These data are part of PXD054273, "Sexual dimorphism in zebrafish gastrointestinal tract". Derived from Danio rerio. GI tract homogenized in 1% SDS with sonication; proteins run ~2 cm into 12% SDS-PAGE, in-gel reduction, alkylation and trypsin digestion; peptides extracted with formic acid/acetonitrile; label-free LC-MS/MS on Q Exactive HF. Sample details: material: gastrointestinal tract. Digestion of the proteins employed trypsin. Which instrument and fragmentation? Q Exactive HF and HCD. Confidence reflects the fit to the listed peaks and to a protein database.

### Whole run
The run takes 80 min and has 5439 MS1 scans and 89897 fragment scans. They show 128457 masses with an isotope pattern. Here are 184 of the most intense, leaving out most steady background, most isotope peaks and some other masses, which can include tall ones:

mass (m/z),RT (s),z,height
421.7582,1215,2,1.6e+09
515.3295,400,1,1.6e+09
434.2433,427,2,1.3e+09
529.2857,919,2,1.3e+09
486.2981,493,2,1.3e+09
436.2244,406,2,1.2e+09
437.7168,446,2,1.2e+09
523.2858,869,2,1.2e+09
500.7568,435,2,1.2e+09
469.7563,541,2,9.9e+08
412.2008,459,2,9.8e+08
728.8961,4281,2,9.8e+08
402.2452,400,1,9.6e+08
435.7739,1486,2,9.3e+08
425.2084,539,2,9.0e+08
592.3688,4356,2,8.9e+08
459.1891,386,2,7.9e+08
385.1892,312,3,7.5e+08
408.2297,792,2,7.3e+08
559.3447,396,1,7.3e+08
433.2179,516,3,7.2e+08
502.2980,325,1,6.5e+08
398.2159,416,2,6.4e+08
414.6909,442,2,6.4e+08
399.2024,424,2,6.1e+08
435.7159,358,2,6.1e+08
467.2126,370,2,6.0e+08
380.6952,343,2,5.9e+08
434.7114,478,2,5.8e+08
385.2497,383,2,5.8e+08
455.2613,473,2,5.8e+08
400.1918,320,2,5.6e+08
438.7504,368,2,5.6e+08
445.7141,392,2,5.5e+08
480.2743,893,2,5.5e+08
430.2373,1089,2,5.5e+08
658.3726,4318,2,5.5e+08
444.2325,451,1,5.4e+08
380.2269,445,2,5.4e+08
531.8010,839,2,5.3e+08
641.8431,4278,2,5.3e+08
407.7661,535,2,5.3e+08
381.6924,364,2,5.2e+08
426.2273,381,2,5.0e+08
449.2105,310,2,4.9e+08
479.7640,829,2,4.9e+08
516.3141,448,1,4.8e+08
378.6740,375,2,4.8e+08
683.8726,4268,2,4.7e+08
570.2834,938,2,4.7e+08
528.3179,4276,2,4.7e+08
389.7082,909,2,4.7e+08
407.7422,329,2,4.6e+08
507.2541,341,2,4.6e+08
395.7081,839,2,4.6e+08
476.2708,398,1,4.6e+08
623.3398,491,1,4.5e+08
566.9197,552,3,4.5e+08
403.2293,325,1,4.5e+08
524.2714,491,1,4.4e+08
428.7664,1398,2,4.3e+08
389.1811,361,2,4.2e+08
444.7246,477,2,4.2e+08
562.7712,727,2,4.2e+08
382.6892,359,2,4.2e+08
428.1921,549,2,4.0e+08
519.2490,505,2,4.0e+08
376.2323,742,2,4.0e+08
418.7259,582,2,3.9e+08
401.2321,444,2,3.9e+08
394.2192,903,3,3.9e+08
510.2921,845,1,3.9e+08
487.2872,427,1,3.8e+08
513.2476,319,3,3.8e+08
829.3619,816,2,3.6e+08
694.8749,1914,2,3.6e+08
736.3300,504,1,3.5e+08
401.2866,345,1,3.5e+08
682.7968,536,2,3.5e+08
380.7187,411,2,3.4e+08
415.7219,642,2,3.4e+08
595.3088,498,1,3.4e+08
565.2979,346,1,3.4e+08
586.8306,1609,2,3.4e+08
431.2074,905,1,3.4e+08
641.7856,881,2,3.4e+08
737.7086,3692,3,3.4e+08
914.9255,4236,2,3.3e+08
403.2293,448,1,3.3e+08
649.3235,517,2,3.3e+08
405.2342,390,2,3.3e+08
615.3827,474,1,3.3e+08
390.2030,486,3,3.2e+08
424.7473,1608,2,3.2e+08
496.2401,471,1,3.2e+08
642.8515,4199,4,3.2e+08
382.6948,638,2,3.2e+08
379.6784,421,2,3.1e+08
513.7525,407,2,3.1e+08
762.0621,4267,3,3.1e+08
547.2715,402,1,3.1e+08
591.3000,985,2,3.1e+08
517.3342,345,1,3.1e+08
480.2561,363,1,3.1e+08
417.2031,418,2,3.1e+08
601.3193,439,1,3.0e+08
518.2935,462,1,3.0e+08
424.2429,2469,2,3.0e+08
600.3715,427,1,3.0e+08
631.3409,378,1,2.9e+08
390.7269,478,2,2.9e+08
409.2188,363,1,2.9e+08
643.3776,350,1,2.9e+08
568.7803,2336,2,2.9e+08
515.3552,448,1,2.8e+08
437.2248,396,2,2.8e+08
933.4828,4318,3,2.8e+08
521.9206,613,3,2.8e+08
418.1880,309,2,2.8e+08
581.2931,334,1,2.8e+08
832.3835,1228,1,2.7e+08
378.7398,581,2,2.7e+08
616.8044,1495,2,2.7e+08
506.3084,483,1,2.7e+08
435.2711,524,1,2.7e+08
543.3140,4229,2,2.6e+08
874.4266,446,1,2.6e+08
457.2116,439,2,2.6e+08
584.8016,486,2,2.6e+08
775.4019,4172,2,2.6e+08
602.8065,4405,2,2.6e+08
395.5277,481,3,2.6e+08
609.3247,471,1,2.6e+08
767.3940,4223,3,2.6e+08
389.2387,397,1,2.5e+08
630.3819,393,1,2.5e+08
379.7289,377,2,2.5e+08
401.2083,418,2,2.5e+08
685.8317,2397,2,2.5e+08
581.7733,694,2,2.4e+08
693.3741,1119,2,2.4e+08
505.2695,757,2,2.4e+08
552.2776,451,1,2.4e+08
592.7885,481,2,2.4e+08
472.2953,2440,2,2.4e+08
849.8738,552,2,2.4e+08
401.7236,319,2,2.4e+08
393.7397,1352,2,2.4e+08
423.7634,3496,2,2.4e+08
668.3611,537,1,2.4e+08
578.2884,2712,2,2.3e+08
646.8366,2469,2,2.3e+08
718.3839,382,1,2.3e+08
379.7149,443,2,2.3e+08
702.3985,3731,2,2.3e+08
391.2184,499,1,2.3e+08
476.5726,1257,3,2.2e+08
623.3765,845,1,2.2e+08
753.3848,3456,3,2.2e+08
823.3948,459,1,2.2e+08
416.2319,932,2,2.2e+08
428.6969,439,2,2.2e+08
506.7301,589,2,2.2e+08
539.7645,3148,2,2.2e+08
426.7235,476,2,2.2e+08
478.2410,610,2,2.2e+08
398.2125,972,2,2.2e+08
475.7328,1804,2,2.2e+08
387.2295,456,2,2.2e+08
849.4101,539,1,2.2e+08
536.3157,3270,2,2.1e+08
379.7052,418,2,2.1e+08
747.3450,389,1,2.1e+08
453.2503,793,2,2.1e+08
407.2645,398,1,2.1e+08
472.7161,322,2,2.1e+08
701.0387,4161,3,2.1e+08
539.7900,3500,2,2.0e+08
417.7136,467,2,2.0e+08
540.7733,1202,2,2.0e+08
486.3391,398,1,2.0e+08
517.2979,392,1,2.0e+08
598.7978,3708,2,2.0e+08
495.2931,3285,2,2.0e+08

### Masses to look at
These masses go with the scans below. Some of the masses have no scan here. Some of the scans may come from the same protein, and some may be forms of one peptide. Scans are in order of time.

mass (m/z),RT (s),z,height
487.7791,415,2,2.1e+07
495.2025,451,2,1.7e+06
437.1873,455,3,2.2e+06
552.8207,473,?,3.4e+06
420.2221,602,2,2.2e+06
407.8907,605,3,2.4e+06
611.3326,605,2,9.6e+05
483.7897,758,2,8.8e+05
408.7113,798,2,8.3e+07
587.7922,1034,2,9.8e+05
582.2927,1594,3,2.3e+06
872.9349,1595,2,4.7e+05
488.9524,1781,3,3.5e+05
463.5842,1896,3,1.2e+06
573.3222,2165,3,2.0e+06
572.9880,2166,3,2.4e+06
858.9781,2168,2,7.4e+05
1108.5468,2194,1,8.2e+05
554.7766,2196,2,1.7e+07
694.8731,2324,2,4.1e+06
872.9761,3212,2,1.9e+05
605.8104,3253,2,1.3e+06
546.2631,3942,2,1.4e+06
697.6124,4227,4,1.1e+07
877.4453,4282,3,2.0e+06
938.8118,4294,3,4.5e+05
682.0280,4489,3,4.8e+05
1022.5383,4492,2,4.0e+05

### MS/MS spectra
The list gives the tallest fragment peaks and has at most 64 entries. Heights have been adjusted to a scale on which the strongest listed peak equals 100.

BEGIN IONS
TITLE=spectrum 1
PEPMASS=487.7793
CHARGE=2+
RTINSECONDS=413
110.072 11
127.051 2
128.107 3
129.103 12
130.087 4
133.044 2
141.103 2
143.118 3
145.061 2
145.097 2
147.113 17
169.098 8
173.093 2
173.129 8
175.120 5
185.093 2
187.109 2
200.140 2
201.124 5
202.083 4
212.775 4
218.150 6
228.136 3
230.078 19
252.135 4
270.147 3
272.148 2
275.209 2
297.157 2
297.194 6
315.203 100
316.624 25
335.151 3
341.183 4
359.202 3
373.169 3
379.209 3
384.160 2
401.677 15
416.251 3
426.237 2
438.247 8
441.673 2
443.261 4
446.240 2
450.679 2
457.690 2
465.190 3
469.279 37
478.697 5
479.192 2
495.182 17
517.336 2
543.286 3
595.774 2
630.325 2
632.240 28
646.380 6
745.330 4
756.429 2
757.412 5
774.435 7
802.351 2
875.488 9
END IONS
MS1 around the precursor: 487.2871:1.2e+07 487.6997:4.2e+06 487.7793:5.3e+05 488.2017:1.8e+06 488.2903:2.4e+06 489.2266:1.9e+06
Assignment: VTQEEIKK [very strong, 99%]
From: Thimet oligopeptidase isoform X1 (thop1, A0AC58GQ34)
Peak labels: 147.113 y_1, 129.103 y_1-H2O, 875.488 y_7, 438.247 y_7²⁺, 173.129 a_2, 774.435 y_6, 646.380 y_5, 201.124 b_2, 757.412 y_6-NH3, 130.087 y_1-NH3, 379.209 y_6-NH3²⁺, 756.429 y_6-H2O, 517.336 y_4, 275.209 y_2

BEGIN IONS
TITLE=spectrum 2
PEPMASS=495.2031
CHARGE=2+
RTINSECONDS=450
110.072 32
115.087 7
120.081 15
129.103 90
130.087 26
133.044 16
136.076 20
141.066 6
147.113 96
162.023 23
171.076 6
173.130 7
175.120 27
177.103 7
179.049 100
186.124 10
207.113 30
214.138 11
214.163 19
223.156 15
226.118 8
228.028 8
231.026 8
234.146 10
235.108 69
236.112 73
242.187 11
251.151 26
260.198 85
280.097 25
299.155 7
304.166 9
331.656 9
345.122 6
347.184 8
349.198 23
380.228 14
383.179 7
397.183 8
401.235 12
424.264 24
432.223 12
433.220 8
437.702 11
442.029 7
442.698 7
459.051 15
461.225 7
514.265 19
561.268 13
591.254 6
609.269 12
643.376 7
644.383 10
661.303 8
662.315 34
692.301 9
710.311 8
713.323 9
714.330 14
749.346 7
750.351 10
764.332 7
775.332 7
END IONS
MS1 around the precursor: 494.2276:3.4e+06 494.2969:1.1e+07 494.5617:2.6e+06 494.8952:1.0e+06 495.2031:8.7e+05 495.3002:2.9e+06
Assignment: HLNEDTTC[+57.0215] [strong, 95%]
From: Thimet oligopeptidase isoform X1 (thop1, A0AC58GQ34)
Peak labels: 179.049 y_1, 110.072 imm(H), 251.151 b_2, 280.097 y_2, 133.044 imm(C(cam)), 223.156 a_2, 609.269 b_5, 692.301 b_6-H2O, 347.184 b_3-H2O, 397.183 b_7-H2O²⁺, 710.311 b_6, 591.254 b_5-H2O

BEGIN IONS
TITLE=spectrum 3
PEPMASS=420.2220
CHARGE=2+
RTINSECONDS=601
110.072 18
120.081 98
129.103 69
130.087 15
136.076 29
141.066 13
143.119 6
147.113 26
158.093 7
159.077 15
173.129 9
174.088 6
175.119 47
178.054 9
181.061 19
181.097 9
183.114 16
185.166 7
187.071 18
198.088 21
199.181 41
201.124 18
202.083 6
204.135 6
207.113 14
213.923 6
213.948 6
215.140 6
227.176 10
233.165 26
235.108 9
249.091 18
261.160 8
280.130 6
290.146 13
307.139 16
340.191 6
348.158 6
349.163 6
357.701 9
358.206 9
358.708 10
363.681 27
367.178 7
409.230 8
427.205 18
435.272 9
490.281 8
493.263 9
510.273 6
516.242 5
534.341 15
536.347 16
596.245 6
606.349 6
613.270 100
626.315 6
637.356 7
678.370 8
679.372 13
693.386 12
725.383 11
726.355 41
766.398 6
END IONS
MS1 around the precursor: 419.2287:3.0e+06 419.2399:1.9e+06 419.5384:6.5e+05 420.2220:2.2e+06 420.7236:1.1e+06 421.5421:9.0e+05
Assignment: ILGEHDR [very strong, 98%]
From: chymotrypsin (ctrb.1, Q7SX97)
Peak labels: 613.270 y_5, 175.119 y_1, 726.355 y_6, 199.181 a_2, 363.681 y_6²⁺, 110.072 imm(H), 427.205 y_3, 307.139 y_5²⁺, 290.146 y_2, 227.176 b_2, 158.093 y_1-NH3, 596.245 y_5-NH3

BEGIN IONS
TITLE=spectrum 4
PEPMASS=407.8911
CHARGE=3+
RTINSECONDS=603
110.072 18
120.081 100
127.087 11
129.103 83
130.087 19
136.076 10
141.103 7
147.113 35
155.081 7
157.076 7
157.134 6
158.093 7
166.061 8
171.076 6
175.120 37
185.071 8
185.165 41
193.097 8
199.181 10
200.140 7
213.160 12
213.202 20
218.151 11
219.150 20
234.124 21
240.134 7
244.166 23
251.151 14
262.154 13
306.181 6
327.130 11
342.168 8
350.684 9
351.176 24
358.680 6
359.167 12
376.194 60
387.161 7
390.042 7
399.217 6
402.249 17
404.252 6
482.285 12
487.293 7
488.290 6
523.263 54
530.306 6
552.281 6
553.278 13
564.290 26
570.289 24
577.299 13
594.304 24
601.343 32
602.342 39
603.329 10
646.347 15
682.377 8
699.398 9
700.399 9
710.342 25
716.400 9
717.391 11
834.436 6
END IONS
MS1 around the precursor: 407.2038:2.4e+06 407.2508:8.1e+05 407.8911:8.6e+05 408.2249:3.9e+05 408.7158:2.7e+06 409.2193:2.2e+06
Assignment: KKLEEAFNSR [very strong, 99%]
From: Thimet oligopeptidase isoform X1 (thop1, A0AC58GQ34)
Peak labels: 120.081 imm(F), 129.103 b_2²⁺, 376.194 y_3, 523.263 y_4, 175.120 y_1, 594.304 y_5, 262.154 y_2, 359.167 y_3-NH3, 699.398 b_6, 682.377 b_6-NH3, 158.093 y_1-NH3

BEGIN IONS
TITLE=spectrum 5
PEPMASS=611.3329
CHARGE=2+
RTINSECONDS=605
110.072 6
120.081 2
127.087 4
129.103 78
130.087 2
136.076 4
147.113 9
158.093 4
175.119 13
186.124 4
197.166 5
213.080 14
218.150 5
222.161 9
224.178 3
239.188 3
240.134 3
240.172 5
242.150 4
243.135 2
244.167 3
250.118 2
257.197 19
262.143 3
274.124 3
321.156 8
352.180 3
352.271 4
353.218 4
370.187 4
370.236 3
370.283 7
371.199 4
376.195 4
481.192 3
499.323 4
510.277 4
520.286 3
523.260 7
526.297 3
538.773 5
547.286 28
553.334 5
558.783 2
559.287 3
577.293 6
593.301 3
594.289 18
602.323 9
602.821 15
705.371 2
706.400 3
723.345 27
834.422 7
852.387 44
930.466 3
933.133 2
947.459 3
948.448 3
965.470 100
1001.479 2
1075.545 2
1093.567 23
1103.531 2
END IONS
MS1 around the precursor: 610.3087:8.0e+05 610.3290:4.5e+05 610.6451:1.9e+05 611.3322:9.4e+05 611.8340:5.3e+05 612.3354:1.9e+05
Same neutral mass as scan 4, at another charge and at about the same time. Shared peaks include that scan's y_1, y_3 and y_4.
Assignment: KKLEEAFNSR [very strong, 99%]
From: Thimet oligopeptidase isoform X1 (thop1, A0AC58GQ34)
Peak labels: 965.470 y_8, 852.387 y_7, 547.286 y_9²⁺, 723.345 y_6, 1093.567 y_9, 257.197 b_2, 602.821 parent-NH3²⁺, 175.119 y_1, 602.323 parent-H2O²⁺, 523.260 y_4, 370.283 b_3, 240.172 b_2-NH3, 538.773 y_9-NH3²⁺, 499.323 b_4, 376.195 y_3, 352.271 b_3-H2O, 158.093 y_1-NH3, 948.448 y_8-NH3, 947.459 y_8-H2O, 239.188 b_2-H2O, 120.081 imm(F), 243.135 int(LE)

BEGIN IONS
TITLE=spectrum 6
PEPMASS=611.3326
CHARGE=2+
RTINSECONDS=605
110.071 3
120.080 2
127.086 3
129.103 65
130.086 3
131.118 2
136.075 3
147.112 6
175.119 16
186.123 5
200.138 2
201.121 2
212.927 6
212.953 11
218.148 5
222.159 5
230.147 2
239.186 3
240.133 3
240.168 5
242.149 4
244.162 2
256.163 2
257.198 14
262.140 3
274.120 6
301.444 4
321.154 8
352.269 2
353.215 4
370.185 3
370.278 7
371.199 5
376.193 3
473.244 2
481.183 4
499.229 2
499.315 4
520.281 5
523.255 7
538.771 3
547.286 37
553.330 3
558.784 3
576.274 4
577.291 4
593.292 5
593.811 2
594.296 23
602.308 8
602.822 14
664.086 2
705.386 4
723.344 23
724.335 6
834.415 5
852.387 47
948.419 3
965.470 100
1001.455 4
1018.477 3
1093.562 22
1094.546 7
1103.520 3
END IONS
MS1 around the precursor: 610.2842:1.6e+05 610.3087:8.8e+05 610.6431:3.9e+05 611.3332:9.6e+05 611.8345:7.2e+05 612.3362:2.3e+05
The same precursor as scan 5 and at about the same time. Recurring here: scan 5's y_1, y_3, y_4, y_6, y_7, y_8, y_9 and y_9²⁺.
Assignment: KKLEEAFNSR [very strong, 99%]
From: Thimet oligopeptidase isoform X1 (thop1, A0AC58GQ34)
Peak labels: 965.470 y_8, 852.387 y_7, 547.286 y_9²⁺, 723.344 y_6, 594.296 y_5, 1093.562 y_9, 175.119 y_1, 602.822 parent-NH3²⁺, 257.198 b_2, 370.278 b_3, 523.255 y_4, 240.168 b_2-NH3, 499.315 b_4, 376.193 y_3, 538.771 y_9-NH3²⁺, 239.186 b_2-H2O, 352.269 b_3-H2O, 120.080 imm(F)

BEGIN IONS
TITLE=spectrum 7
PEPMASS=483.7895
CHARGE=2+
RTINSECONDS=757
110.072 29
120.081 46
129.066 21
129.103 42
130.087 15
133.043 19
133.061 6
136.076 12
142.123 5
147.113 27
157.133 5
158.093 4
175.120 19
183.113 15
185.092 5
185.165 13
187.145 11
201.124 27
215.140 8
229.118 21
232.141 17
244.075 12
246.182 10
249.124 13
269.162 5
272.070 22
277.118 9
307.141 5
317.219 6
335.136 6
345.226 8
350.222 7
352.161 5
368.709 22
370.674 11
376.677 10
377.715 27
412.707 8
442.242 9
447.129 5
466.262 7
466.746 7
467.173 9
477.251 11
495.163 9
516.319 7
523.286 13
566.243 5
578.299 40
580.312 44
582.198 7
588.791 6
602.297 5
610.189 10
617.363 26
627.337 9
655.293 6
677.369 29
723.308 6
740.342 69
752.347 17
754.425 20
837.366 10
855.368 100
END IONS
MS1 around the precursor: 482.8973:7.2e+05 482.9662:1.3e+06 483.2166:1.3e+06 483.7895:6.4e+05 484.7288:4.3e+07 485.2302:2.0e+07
Assignment: VIHTLVER [moderate, 70%]
From: Transmembrane protein 43 isoform X1 (tmem43, A0AC58IE43), if the peptide is right
Peak labels: 110.072 imm(H), 377.715 y_6²⁺, 617.363 y_5, 368.709 y_6-H2O²⁺, 754.425 y_6, 175.120 y_1, 185.165 a_2, 516.319 y_4, 350.222 b_3, 158.093 y_1-NH3

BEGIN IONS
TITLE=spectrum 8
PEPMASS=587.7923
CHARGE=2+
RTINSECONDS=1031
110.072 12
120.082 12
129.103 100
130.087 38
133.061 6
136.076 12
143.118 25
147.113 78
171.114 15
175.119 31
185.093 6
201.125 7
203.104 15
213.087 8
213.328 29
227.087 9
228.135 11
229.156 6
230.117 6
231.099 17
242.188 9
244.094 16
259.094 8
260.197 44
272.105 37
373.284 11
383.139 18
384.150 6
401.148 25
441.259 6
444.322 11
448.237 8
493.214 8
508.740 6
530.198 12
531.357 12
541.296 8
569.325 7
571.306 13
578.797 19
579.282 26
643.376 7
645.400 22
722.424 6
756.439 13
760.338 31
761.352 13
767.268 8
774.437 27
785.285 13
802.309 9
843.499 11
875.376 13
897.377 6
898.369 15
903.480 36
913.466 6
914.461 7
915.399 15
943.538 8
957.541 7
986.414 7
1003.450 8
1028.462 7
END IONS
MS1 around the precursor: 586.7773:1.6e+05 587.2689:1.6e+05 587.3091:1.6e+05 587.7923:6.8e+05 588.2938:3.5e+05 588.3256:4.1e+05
Assignment: C[+39.9949]KEENSAILK [moderate, 75%]
From: Thimet oligopeptidase isoform X1 (thop1, A0AC58GQ34), if the peptide is right
Peak labels: 129.103 y_1-H2O, 147.113 y_1, 260.197 y_2, 130.087 y_1-NH3, 272.105 b_2, 903.480 y_8, 774.437 y_7, 579.282 parent-NH3²⁺, 401.148 b_3, 645.400 y_6, 578.797 parent-H2O²⁺, 383.139 b_3-H2O, 231.099 int(EE-CO), 244.094 int(EN), 915.399 b_8, 898.369 b_8-NH3, 756.439 y_7-H2O, 785.285 b_7-NH3, 530.198 b_4, 531.357 y_5, 373.284 y_3, 444.322 y_4, 802.309 b_7, 242.188 y_2-H2O, 259.094 int(EE), 1028.462 b_9, 897.377 b_8-H2O

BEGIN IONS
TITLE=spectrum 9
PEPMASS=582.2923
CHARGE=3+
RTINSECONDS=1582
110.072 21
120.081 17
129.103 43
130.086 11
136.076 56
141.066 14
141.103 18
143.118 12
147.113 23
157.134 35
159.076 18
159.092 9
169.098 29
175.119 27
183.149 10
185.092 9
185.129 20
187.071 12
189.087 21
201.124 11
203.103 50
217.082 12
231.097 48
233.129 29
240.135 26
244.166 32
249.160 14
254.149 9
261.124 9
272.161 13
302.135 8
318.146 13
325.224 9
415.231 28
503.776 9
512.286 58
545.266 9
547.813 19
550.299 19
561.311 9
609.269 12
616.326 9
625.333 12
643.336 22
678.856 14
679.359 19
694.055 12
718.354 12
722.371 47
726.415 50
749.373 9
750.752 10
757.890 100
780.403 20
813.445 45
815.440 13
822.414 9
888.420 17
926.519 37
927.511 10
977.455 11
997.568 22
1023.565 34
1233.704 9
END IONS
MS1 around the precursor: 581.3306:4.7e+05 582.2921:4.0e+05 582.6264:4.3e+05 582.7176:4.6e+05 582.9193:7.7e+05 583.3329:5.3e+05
Assignment: TEASAGEQRPPGFLER [very strong, 99%]
From: Transmembrane protein 43 isoform X1 (tmem43, A0AC58IE43)
Peak labels: 757.890 y_14²⁺, 512.286 int(PPGFL), 203.103 a_2, 231.097 b_2, 722.371 y_13²⁺, 175.119 y_1, 643.336 y_11²⁺, 679.359 y_12²⁺ iso1, 550.299 y_9²⁺, 120.081 imm(F), 678.856 y_12²⁺, 815.440 y_7, 822.414 y_15²⁺, 749.373 y_14-NH3²⁺, 302.135 b_3

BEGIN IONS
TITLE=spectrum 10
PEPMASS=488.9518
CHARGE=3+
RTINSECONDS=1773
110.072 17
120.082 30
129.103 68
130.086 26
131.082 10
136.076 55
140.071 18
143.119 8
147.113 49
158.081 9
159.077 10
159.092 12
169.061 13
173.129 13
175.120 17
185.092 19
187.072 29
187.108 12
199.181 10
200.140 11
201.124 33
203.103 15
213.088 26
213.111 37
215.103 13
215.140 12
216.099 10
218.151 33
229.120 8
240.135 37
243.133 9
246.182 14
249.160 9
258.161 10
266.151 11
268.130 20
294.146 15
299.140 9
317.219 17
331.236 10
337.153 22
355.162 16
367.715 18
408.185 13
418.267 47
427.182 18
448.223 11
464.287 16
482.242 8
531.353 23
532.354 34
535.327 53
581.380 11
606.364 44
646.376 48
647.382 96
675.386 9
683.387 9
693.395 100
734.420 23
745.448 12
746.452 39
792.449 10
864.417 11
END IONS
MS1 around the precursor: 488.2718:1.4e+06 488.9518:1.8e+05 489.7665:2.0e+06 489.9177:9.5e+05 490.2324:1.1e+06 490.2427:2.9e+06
Assignment: VEGKEELVIHALK [strong, 85%]
From: T-cell immunomodulatory protein (itfg1, A0AC58G5G6)
Peak labels: 129.103 y_1-H2O, 147.113 y_1, 201.124 a_2, 130.086 y_1-NH3, 268.130 b_3-H2O, 110.072 imm(H), 581.380 y_5, 331.236 y_3, 683.387 y_12²⁺, 229.120 b_2
Likely interfering peptide: EGVSAAFAVK/2 at m/z 489.77, with 187.072 b_2, 246.182 y_2, 317.219 y_3, 464.287 y_4, 535.327 y_5, 606.364 y_6, 693.395 y_7

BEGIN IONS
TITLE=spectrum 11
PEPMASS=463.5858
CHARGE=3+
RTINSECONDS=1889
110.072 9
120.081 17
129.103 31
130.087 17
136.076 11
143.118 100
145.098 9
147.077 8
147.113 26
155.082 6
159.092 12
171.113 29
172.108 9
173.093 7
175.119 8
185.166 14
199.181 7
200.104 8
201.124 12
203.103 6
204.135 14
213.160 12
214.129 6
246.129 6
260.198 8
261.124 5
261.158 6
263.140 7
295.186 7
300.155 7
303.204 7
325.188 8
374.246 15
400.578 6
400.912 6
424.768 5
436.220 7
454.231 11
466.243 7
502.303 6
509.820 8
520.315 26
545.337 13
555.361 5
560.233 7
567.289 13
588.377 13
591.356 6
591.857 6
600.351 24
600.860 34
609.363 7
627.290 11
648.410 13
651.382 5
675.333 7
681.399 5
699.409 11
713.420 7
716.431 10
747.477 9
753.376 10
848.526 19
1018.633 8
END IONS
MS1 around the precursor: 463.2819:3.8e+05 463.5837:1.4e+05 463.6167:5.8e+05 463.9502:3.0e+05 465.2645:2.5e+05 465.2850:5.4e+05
Assignment: SSNAEAIQTIAVGK [very strong, 99%]
From: chymotrypsin (ctrb.1, Q7SX97)
Peak labels: 129.103 y_1-H2O, 147.113 y_1, 130.087 y_1-NH3, 374.246 y_4, 204.135 y_2, 588.377 y_6, 699.409 y_7-NH3, 716.431 y_7, 147.077 a_2, 303.204 y_3, 560.233 b_6

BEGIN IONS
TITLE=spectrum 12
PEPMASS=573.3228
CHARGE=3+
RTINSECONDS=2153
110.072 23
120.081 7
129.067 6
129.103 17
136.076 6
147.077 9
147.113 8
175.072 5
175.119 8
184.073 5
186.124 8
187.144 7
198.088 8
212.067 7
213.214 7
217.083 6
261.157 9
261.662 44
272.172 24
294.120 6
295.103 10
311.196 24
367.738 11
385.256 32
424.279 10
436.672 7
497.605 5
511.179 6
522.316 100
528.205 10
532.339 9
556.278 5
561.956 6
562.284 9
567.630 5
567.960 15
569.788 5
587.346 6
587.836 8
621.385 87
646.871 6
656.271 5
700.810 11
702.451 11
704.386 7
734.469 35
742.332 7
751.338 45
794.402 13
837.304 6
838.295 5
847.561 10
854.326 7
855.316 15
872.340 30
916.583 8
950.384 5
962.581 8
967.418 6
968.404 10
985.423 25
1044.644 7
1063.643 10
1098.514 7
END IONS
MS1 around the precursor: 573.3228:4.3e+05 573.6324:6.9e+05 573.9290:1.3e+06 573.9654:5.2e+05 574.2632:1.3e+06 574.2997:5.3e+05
Assignment: SSNAEAIQTIAVGKSIK with an M+1 precursor [strong, 85%]
From: chymotrypsin (ctrb.1, Q7SX97)
Peak labels: 129.103 y_1-H2O, 702.451 y_7, 147.077 a_2, 147.113 y_1, 916.583 y_9, 1044.644 y_10, 175.072 b_2

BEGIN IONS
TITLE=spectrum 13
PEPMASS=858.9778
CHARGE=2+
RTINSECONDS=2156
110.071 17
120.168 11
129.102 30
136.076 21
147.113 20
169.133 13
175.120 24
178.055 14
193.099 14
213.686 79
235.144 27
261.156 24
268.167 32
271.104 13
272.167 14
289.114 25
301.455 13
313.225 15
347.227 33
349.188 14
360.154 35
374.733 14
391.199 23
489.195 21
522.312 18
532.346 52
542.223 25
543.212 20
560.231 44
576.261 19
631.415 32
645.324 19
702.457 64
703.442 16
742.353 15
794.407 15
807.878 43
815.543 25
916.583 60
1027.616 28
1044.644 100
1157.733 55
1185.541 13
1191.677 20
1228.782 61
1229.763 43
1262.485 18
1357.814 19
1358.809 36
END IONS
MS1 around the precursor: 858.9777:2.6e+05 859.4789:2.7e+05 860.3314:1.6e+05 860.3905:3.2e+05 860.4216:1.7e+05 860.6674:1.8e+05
Against scan 11, the neutral mass is about 328.21 Da heavier. The peaks in common include that scan's b_6 and y_1. Moved by the same mass: scan 11's y_2 to 532.346 (y_5 here), y_3 to 631.415 (y_6 here), y_4 to 702.457 (y_7 here), y_6 to 916.583 (y_9 here), y_7 to 1044.644 (y_10 here).
Assignment: SSNAEAIQTIAVGKSIK [very strong, 99%]
From: chymotrypsin (ctrb.1, Q7SX97)
Peak labels: 1044.644 y_10, 702.457 y_7, 1228.782 y_12, 916.583 y_9, 1157.733 y_11, 532.346 y_5, 560.231 b_6, 360.154 b_4, 347.227 y_3, 631.415 y_6, 129.102 y_1-H2O, 1027.616 y_10-NH3, 289.114 b_3, 815.543 y_8, 542.223 b_6-H2O, 489.195 b_5, 147.113 y_1, 543.212 b_6-NH3, 1357.814 y_13, 271.104 b_3-H2O

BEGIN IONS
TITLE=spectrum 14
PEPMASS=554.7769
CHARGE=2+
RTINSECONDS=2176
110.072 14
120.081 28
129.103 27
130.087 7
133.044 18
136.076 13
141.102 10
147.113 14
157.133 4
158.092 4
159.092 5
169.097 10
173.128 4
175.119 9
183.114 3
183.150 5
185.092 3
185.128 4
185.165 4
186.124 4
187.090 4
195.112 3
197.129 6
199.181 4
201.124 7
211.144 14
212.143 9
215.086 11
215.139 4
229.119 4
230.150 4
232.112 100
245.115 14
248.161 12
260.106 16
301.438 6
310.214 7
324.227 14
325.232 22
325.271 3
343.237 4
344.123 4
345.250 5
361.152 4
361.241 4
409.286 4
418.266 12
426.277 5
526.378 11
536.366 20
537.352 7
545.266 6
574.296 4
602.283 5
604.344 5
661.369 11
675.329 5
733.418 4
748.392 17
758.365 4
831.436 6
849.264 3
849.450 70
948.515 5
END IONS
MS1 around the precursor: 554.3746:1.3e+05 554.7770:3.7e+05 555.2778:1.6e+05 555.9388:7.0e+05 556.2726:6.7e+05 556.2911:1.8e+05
Assignment: C[+57.0215]VTSGWGLTK [very strong, 99%]
From: a variant or close relative of chymotrypsin (ctrb.1, Q7SX97)
Peak labels: 232.112 a_2, 849.450 y_8, 129.103 y_1-H2O, 133.044 a_1, 748.392 y_7, 260.106 b_2, 147.113 y_1, 418.266 y_4, 248.161 y_2, 661.369 y_6, 201.124 int(VT), 130.087 y_1-NH3, 197.129 int(LT-H2O), 831.436 y_8-H2O, 604.344 y_5, 159.092 imm(W), 948.515 y_9, 343.237 y_3-H2O, 361.241 y_3, 230.150 y_2-H2O, 173.128 int(VT-CO), 215.139 int(LT), 361.152 b_3, 183.114 int(VT-H2O)

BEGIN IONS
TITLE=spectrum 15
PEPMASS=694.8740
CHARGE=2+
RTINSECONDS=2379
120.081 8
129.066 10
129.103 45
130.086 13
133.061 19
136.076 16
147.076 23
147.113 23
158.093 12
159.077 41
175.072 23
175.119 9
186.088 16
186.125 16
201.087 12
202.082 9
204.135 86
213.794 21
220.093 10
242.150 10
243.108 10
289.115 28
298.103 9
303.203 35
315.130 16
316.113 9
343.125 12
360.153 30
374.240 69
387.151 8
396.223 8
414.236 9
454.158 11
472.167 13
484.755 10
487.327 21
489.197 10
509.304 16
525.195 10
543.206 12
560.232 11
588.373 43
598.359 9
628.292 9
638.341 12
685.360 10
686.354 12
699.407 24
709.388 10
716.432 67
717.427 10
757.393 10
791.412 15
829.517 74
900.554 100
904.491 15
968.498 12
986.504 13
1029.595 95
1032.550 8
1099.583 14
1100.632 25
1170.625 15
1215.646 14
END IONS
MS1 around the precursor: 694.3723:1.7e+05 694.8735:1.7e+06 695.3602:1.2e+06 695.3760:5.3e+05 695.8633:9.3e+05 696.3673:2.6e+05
The same neutral mass as scan 11, in a different charge state, but 8 min later. Shared peaks include scan 11's b_6, y_1, y_2, y_3, y_4, y_6 and y_7.
Assignment: SSNAEAIQTIAVGK [very strong, 99%]
From: chymotrypsin (ctrb.1, Q7SX97)
Peak labels: 900.554 y_9, 1029.595 y_10, 204.135 y_2, 829.517 y_8, 374.240 y_4, 716.432 y_7, 129.103 y_1-H2O, 588.373 y_6, 303.203 y_3, 360.153 b_4, 289.115 b_3, 1100.632 y_11, 699.407 y_7-NH3, 147.113 y_1, 147.076 a_2, 175.072 b_2, 487.327 y_5, 186.088 int(NA), 315.130 int(NAE), 186.125 y_2-H2O, 472.167 b_5-NH3, 130.086 y_1-NH3, 158.093 int(NA-CO), 201.087 int(AE), 543.206 b_6-NH3, 343.125 b_4-NH3, 560.232 b_6, 489.197 b_5, 242.150 int(IQ), 414.236 int(AIQT), 202.082 int(SN)

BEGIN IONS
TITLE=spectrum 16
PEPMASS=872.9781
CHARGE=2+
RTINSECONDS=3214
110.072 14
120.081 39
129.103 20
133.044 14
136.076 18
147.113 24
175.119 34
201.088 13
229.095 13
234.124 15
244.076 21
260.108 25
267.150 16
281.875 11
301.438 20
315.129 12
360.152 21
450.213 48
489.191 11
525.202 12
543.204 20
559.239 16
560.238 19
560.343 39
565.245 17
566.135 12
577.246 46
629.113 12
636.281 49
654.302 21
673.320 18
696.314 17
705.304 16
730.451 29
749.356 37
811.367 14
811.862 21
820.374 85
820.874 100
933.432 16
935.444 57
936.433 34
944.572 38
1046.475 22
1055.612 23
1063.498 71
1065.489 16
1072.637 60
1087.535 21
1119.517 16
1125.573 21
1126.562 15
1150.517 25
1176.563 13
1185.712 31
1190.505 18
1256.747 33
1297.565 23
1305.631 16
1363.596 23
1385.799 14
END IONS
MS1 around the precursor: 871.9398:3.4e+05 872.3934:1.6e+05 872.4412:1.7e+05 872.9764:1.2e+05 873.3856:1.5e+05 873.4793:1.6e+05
Against scan 13, the neutral mass is about 28.00 Da heavier. The peaks in common include that scan's b_4, b_5, b_6 and y_1. Shifted by that mass: scan 13's y_5 to 560.343, y_7 to 730.451, y_9 to 944.572, y_10 to 1072.637, y_11 to 1185.712.
Assignment: SSNAEAIQTIAVGKS[+27.9949]IK [moderate, 75%] / SSNAEAIQTIAVGK[+27.9949]SIK [very weak, 15%]
The peaks do not settle the modification site.
From: chymotrypsin (ctrb.1, Q7SX97)
Peak labels (top candidate): 1072.637 y_10, 560.343 y_5, 944.572 y_9, 1256.747 y_12, 1185.712 y_11, 730.451 y_7, 147.113 y_1, 1055.612 y_10-NH3, 360.152 b_4, 129.103 y_1-H2O, 543.204 b_6-NH3, 560.238 b_6, 673.320 b_7, 1385.799 y_13, 315.129 int(NAE), 489.191 b_5

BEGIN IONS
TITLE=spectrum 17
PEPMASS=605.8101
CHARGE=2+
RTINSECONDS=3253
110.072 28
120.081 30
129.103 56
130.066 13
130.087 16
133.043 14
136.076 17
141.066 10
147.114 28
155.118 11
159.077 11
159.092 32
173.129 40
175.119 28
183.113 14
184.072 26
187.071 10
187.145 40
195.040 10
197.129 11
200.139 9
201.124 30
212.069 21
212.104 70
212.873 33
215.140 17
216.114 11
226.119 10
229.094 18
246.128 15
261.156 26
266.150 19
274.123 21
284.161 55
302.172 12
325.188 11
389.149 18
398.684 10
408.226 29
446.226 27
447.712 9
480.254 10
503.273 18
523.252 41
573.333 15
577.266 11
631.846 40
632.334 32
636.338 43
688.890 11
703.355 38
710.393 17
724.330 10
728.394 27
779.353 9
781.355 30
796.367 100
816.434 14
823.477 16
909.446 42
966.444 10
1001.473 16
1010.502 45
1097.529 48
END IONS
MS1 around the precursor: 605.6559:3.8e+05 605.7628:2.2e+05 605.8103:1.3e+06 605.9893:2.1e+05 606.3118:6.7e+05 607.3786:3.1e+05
Assignment: LSTLC[+57.0215]IDFNK [very strong, 99%]
From: Thimet oligopeptidase isoform X1 (thop1, A0AC58GQ34)
Peak labels: 796.367 y_6, 129.103 y_1-H2O, 284.161 b_3-H2O, 1097.529 y_9, 1010.502 y_8, 636.338 y_5, 909.446 y_7, 523.252 y_4, 187.145 int(TL-CO), 173.129 a_2, 120.081 imm(F), 201.124 b_2, 408.226 y_3, 147.114 y_1, 446.226 y_7-H2O²⁺, 261.156 y_2, 274.123 int(LC[+57.0215]), 389.149 int(C[+57.0215]ID), 215.140 int(TL), 130.087 y_1-NH3, 246.128 int(LC[+57.0215]-CO), 133.043 imm(C(cam)), 183.113 b_2-H2O, 302.172 b_3, 197.129 int(TL-H2O), 398.684 y_6²⁺

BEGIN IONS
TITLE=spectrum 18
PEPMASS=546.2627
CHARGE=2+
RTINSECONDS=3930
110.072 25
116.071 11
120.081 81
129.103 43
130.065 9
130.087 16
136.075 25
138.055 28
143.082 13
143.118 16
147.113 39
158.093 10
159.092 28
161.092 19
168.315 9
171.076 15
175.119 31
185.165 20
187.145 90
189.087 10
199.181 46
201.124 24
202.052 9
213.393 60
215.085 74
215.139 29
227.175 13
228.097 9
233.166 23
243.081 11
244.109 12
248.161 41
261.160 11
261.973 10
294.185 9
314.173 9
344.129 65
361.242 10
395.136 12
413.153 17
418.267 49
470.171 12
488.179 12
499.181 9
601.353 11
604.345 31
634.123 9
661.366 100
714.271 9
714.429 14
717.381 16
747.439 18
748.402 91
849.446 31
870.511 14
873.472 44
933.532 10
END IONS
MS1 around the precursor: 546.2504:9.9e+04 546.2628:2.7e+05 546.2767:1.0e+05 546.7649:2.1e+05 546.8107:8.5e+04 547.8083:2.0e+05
Against scan 14, this peptide measures about 17.03 Da lighter. Recurring here: that scan's y_1, y_2, y_3, y_4, y_5, y_6, y_7 and y_8. Shifted by that mass: that scan's b_2 to 243.081, b_3 to 344.129.
Assignment: C[+39.9949]VTSGWGLTK [moderate, 75%]
From: a variant or close relative of chymotrypsin (ctrb.1, Q7SX97), if the peptide is right
Peak labels: 661.366 y_6, 748.402 y_7, 187.145 int(LT-CO), 215.085 a_2, 344.129 b_3, 418.267 y_4, 129.103 y_1-H2O, 248.161 y_2, 147.113 y_1, 604.345 y_5, 849.446 y_8, 215.139 int(LT), 159.092 imm(W), 201.124 int(VT), 161.092 int(TS-CO), 413.153 b_4-H2O, 130.087 y_1-NH3, 171.076 int(TS-H2O), 470.171 b_5-H2O, 244.109 int(GW), 488.179 b_5, 243.081 b_2, 189.087 int(TS), 361.242 y_3

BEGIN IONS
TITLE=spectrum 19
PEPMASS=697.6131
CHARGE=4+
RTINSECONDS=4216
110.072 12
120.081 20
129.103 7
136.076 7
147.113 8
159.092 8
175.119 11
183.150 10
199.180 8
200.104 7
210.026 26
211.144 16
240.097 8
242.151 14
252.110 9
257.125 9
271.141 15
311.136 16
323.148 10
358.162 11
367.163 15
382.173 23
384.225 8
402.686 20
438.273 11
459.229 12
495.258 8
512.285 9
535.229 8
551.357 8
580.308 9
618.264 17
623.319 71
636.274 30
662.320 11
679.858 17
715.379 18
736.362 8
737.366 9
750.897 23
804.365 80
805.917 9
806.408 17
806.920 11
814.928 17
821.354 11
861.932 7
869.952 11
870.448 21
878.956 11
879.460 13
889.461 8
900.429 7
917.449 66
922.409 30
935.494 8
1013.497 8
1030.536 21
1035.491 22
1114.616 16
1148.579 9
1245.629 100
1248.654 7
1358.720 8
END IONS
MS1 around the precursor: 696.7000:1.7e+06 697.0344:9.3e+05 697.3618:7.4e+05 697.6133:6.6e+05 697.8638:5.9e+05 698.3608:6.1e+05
Assignment: HNAPDTPALLQQAALPLLTNEDC[+57.0215]KR with an M+1 precursor [very strong, 99%]
From: a variant or close relative of chymotrypsin (ctrb.1, Q7SX97)
Peak labels: 1245.629 y_10, 804.365 b_8, 623.319 y_10²⁺, 917.449 b_9, 636.274 b_6, 922.409 y_7, 750.897 y_13²⁺, 1035.491 y_8, 1030.536 b_10, 870.448 y_15-NH3²⁺, 402.686 b_8²⁺, 715.379 y_12²⁺, 814.928 y_14²⁺, 679.858 y_11²⁺, 806.408 y_14-NH3²⁺, 618.264 b_6-H2O, 211.144 int(LP), 271.141 int(QAA), 242.151 int(LQ), 879.460 y_15²⁺ iso1, 459.229 b_9²⁺, 110.072 imm(H), 878.956 y_15²⁺, 821.354 y_6, 175.119 y_1, 869.952 y_15-H2O²⁺, 358.162 b_7-H2O²⁺, 183.150 int(LP-CO), 323.148 b_3, 1148.579 y_9, 805.917 y_14-H2O²⁺, 252.110 b_2, 257.125 int(QQ), 889.461 a_9, 535.229 b_5, 384.225 int(QAAL), 1358.720 y_11, 935.494 y_16²⁺, 900.429 b_9-NH3, 200.104 int(QA)

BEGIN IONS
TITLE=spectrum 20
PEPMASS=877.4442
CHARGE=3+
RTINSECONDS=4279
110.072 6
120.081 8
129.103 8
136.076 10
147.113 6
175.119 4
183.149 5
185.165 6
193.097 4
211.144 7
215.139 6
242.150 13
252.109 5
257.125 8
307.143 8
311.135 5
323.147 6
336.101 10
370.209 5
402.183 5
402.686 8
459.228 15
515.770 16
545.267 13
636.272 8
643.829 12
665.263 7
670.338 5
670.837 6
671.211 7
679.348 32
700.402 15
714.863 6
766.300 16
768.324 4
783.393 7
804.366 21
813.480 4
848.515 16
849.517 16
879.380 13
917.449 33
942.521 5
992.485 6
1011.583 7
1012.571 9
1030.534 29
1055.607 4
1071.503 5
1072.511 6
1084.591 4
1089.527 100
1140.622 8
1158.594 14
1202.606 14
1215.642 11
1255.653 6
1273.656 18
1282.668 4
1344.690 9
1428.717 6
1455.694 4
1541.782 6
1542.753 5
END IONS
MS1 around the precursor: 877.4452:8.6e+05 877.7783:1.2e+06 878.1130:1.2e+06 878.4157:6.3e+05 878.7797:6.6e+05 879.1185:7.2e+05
Assignment: HNAPDTPALLQQAALPLLTNEDC[+57.0215]K [very strong, 99%]
From: a variant or close relative of chymotrypsin (ctrb.1, Q7SX97)
Peak labels: 1089.527 y_9, 917.449 b_9, 679.348 b_13²⁺, 1030.534 b_10, 804.366 b_8, 1273.656 y_11, 766.300 y_6, 515.770 b_10²⁺, 459.228 b_9²⁺, 1202.606 y_10, 1158.594 b_11, 545.267 y_9²⁺, 879.380 y_7, 242.150 int(LQ), 643.829 b_12²⁺, 1344.690 y_12, 257.125 int(QQ), 129.103 y_1-H2O, 402.686 b_8²⁺, 307.143 y_2, 636.272 b_6, 665.263 y_5, 211.144 int(LP), 215.139 int(LT), 1428.717 b_14, 1072.511 y_9-NH3, 670.837 b_13-NH3²⁺, 992.485 y_8, 323.147 b_3, 714.863 b_14²⁺, 147.113 y_1, 110.072 imm(H), 670.338 b_13-H2O²⁺, 1071.503 y_9-H2O, 252.109 b_2, 183.149 int(LP-CO), 402.183 b_4-H2O, 370.209 int(LQQ)

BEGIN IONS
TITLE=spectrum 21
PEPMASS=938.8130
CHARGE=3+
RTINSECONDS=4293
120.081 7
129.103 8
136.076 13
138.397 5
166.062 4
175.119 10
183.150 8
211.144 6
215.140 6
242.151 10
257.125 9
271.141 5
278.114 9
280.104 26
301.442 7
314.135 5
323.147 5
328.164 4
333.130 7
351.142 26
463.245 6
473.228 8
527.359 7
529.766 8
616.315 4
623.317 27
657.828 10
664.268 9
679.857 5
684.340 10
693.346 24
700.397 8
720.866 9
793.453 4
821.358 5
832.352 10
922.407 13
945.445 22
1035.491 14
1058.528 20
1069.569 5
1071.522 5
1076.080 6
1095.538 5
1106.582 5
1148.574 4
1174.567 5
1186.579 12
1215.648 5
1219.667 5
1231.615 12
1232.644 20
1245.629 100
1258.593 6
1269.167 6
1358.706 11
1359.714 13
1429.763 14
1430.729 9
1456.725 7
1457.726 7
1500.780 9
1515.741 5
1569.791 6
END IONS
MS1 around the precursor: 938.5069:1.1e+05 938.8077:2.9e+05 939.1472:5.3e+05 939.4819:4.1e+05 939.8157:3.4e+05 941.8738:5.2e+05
Assignment: [+27.9949]-HNAPDTPALLQQAALPLLTNEDC[+57.0215]KR [moderate, 65%]
From: a variant or close relative of chymotrypsin (ctrb.1, Q7SX97), if the peptide is right
Peak labels: 1245.629 y_10, 623.317 y_10²⁺, 351.142 b_3, 280.104 b_2, 693.346 b_13²⁺, 945.445 b_9, 1232.644 y_22²⁺, 1058.528 b_10, 1429.763 y_12, 1035.491 y_8, 922.407 y_7, 1359.714 y_11 iso1, 1186.579 b_11, 1358.706 y_11, 832.352 b_8, 684.340 b_13-H2O²⁺, 175.119 y_1, 242.151 int(LQ), 657.828 b_12²⁺, 257.125 int(QQ), 1500.780 y_13, 664.268 b_6, 473.228 b_9²⁺, 529.766 b_10²⁺, 183.150 int(LP-CO), 1457.726 b_14 iso1, 1456.725 b_14, 333.130 b_3-H2O, 463.245 y_3, 1569.791 b_15, 211.144 int(LP), 1076.080 y_19²⁺, 215.140 int(LT), 821.358 y_6, 679.857 y_11²⁺, 323.147 a_3, 271.141 int(QAA), 314.135 int(PDT), 1148.574 y_9, 328.164 int(QQA), 166.062 b_1

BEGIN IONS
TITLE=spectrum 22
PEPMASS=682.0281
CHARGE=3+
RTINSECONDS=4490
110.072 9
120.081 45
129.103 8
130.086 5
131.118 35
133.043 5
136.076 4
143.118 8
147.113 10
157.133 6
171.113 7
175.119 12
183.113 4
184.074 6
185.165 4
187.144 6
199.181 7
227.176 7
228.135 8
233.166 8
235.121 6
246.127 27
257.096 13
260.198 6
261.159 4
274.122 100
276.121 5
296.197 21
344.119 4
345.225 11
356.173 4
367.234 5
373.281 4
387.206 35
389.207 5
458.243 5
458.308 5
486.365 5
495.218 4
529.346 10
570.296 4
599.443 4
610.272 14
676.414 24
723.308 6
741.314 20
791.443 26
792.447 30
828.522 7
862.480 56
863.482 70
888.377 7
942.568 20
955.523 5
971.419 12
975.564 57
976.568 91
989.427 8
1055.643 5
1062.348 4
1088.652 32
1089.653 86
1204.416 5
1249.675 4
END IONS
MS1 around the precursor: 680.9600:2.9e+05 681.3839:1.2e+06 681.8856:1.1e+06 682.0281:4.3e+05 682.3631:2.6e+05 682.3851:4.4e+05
Assignment: HPNFNMFTINNDILLIK [very strong, 99%]
From: a variant or close relative of chymotrypsin (ctrb.1, Q7SX97)
Peak labels: 120.081 imm(F), 942.568 y_8, 741.314 b_6, 610.272 b_5, 971.419 b_8-H2O, 147.113 y_1, 110.072 imm(H), 129.103 y_1-H2O, 989.427 b_8, 888.377 b_7, 828.522 y_7, 235.121 b_2, 187.144 y_3²⁺, 260.198 y_2, 723.308 b_12²⁺, 1055.643 y_9, 486.365 y_4, 130.086 y_1-NH3, 373.281 y_3, 495.218 b_8²⁺, 599.443 y_5
Likely interfering peptide: LC[+57.0215]ILADFAIGIR/2 at m/z 681.38, with 175.119 y_1, 274.122 b_2, 345.225 y_3, 387.206 b_3, 458.308 y_4, 529.346 y_5, 676.414 y_6, 791.443 y_7, 862.480 y_8, 975.564 y_9, 1088.652 y_10

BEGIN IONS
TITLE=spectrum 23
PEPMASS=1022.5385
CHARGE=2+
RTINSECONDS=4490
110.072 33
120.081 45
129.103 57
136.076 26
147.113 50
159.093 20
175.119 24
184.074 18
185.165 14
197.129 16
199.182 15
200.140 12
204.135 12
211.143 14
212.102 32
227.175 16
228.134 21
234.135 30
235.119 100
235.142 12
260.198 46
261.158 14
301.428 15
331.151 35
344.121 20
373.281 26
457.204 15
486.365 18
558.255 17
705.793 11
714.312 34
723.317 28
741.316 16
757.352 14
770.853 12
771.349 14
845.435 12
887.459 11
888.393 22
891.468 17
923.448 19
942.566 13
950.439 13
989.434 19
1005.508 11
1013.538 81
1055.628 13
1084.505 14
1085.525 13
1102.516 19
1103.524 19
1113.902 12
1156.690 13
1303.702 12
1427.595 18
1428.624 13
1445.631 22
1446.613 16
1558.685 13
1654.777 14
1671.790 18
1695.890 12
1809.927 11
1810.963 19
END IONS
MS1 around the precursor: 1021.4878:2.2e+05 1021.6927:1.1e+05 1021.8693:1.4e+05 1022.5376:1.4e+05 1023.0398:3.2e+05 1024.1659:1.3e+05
Same neutral mass as scan 22, at another charge and at about the same time. The peaks in common include that scan's b_8, b_12²⁺, y_1, y_2, y_3, y_4, y_8 and y_9.
Assignment: HPNFNMFTINNDILLIK [very strong, 99%]
From: a variant or close relative of chymotrypsin (ctrb.1, Q7SX97)
Peak labels: 235.119 b_2, 1013.538 parent-H2O²⁺, 129.103 y_1-H2O, 147.113 y_1, 260.198 y_2, 120.081 imm(F), 331.151 b_3-H2O, 714.312 b_12-H2O²⁺, 110.072 imm(H), 212.102 int(PN), 723.317 b_12²⁺, 373.281 y_3, 888.393 b_7, 1445.631 b_12, 228.134 int(IN), 344.121 int(NND), 1103.524 b_9 iso1, 989.434 b_8, 1102.516 b_9, 1671.790 b_14, 1427.595 b_12-H2O, 486.365 y_4, 741.316 b_6, 227.175 int(IL), 199.182 int(IL-CO), 457.204 int(INND), 1084.505 b_9-H2O, 1654.777 b_14-NH3, 771.349 b_13-NH3²⁺, 1156.690 y_10, 942.566 y_8, 1558.685 b_13, 1428.624 b_12-NH3, 1055.628 y_9, 770.853 b_13-H2O²⁺, 1695.890 y_14, 200.140 int(IN-CO), 1809.927 y_15

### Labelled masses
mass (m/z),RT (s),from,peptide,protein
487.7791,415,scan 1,VTQEEIKK,thop1
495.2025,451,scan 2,HLNEDTTC[+57.0215],thop1
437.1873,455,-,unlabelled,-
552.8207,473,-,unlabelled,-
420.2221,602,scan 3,ILGEHDR,ctrb.1
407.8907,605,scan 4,KKLEEAFNSR,thop1
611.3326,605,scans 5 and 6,KKLEEAFNSR,thop1
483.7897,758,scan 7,VIHTLVER (uncertain),"tmem43, if the peptide is right"
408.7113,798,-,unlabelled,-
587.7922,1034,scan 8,C[+39.9949]KEENSAILK (uncertain),"thop1, if the peptide is right"
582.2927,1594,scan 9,TEASAGEQRPPGFLER,tmem43
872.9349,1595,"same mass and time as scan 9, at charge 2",TEASAGEQRPPGFLER,tmem43
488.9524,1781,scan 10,VEGKEELVIHALK,itfg1
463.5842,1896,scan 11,SSNAEAIQTIAVGK,ctrb.1
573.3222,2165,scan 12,SSNAEAIQTIAVGKSIK with an M+1 precursor,ctrb.1
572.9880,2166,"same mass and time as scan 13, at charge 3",SSNAEAIQTIAVGKSIK,ctrb.1
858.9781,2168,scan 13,SSNAEAIQTIAVGKSIK,ctrb.1
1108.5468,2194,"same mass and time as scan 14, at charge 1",C[+57.0215]VTSGWGLTK,a variant or close relative of ctrb.1
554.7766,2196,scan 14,C[+57.0215]VTSGWGLTK,a variant or close relative of ctrb.1
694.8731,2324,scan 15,SSNAEAIQTIAVGK,ctrb.1
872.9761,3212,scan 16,SSNAEAIQTIAVGKS[+27.9949]IK (site uncertain),ctrb.1
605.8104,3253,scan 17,LSTLC[+57.0215]IDFNK,thop1
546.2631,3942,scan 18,C[+39.9949]VTSGWGLTK (uncertain),"a variant or close relative of ctrb.1, if the peptide is right"
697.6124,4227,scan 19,HNAPDTPALLQQAALPLLTNEDC[+57.0215]KR with an M+1 precursor,a variant or close relative of ctrb.1
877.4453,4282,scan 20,HNAPDTPALLQQAALPLLTNEDC[+57.0215]K,a variant or close relative of ctrb.1
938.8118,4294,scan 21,[+27.9949]-HNAPDTPALLQQAALPLLTNEDC[+57.0215]KR (uncertain),"a variant or close relative of ctrb.1, if the peptide is right"
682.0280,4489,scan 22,HPNFNMFTINNDILLIK,a variant or close relative of ctrb.1
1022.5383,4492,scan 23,HPNFNMFTINNDILLIK,a variant or close relative of ctrb.1

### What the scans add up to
- Scans 1, 2, 4, 5, 6 and 17: 4 peptides of Thimet oligopeptidase isoform X1 (thop1, A0AC58GQ34). These scans cover residues 177-184, 189-206 and 256-265 of its 707 residues. Scan 8 may belong here too.
- Scans 3, 11, 12, 13, 14, 15, 16, 19, 20, 22 and 23: 7 peptides of chymotrypsin (ctrb.1, Q7SX97) or of its close relatives. Scans 18 and 21 may belong here too.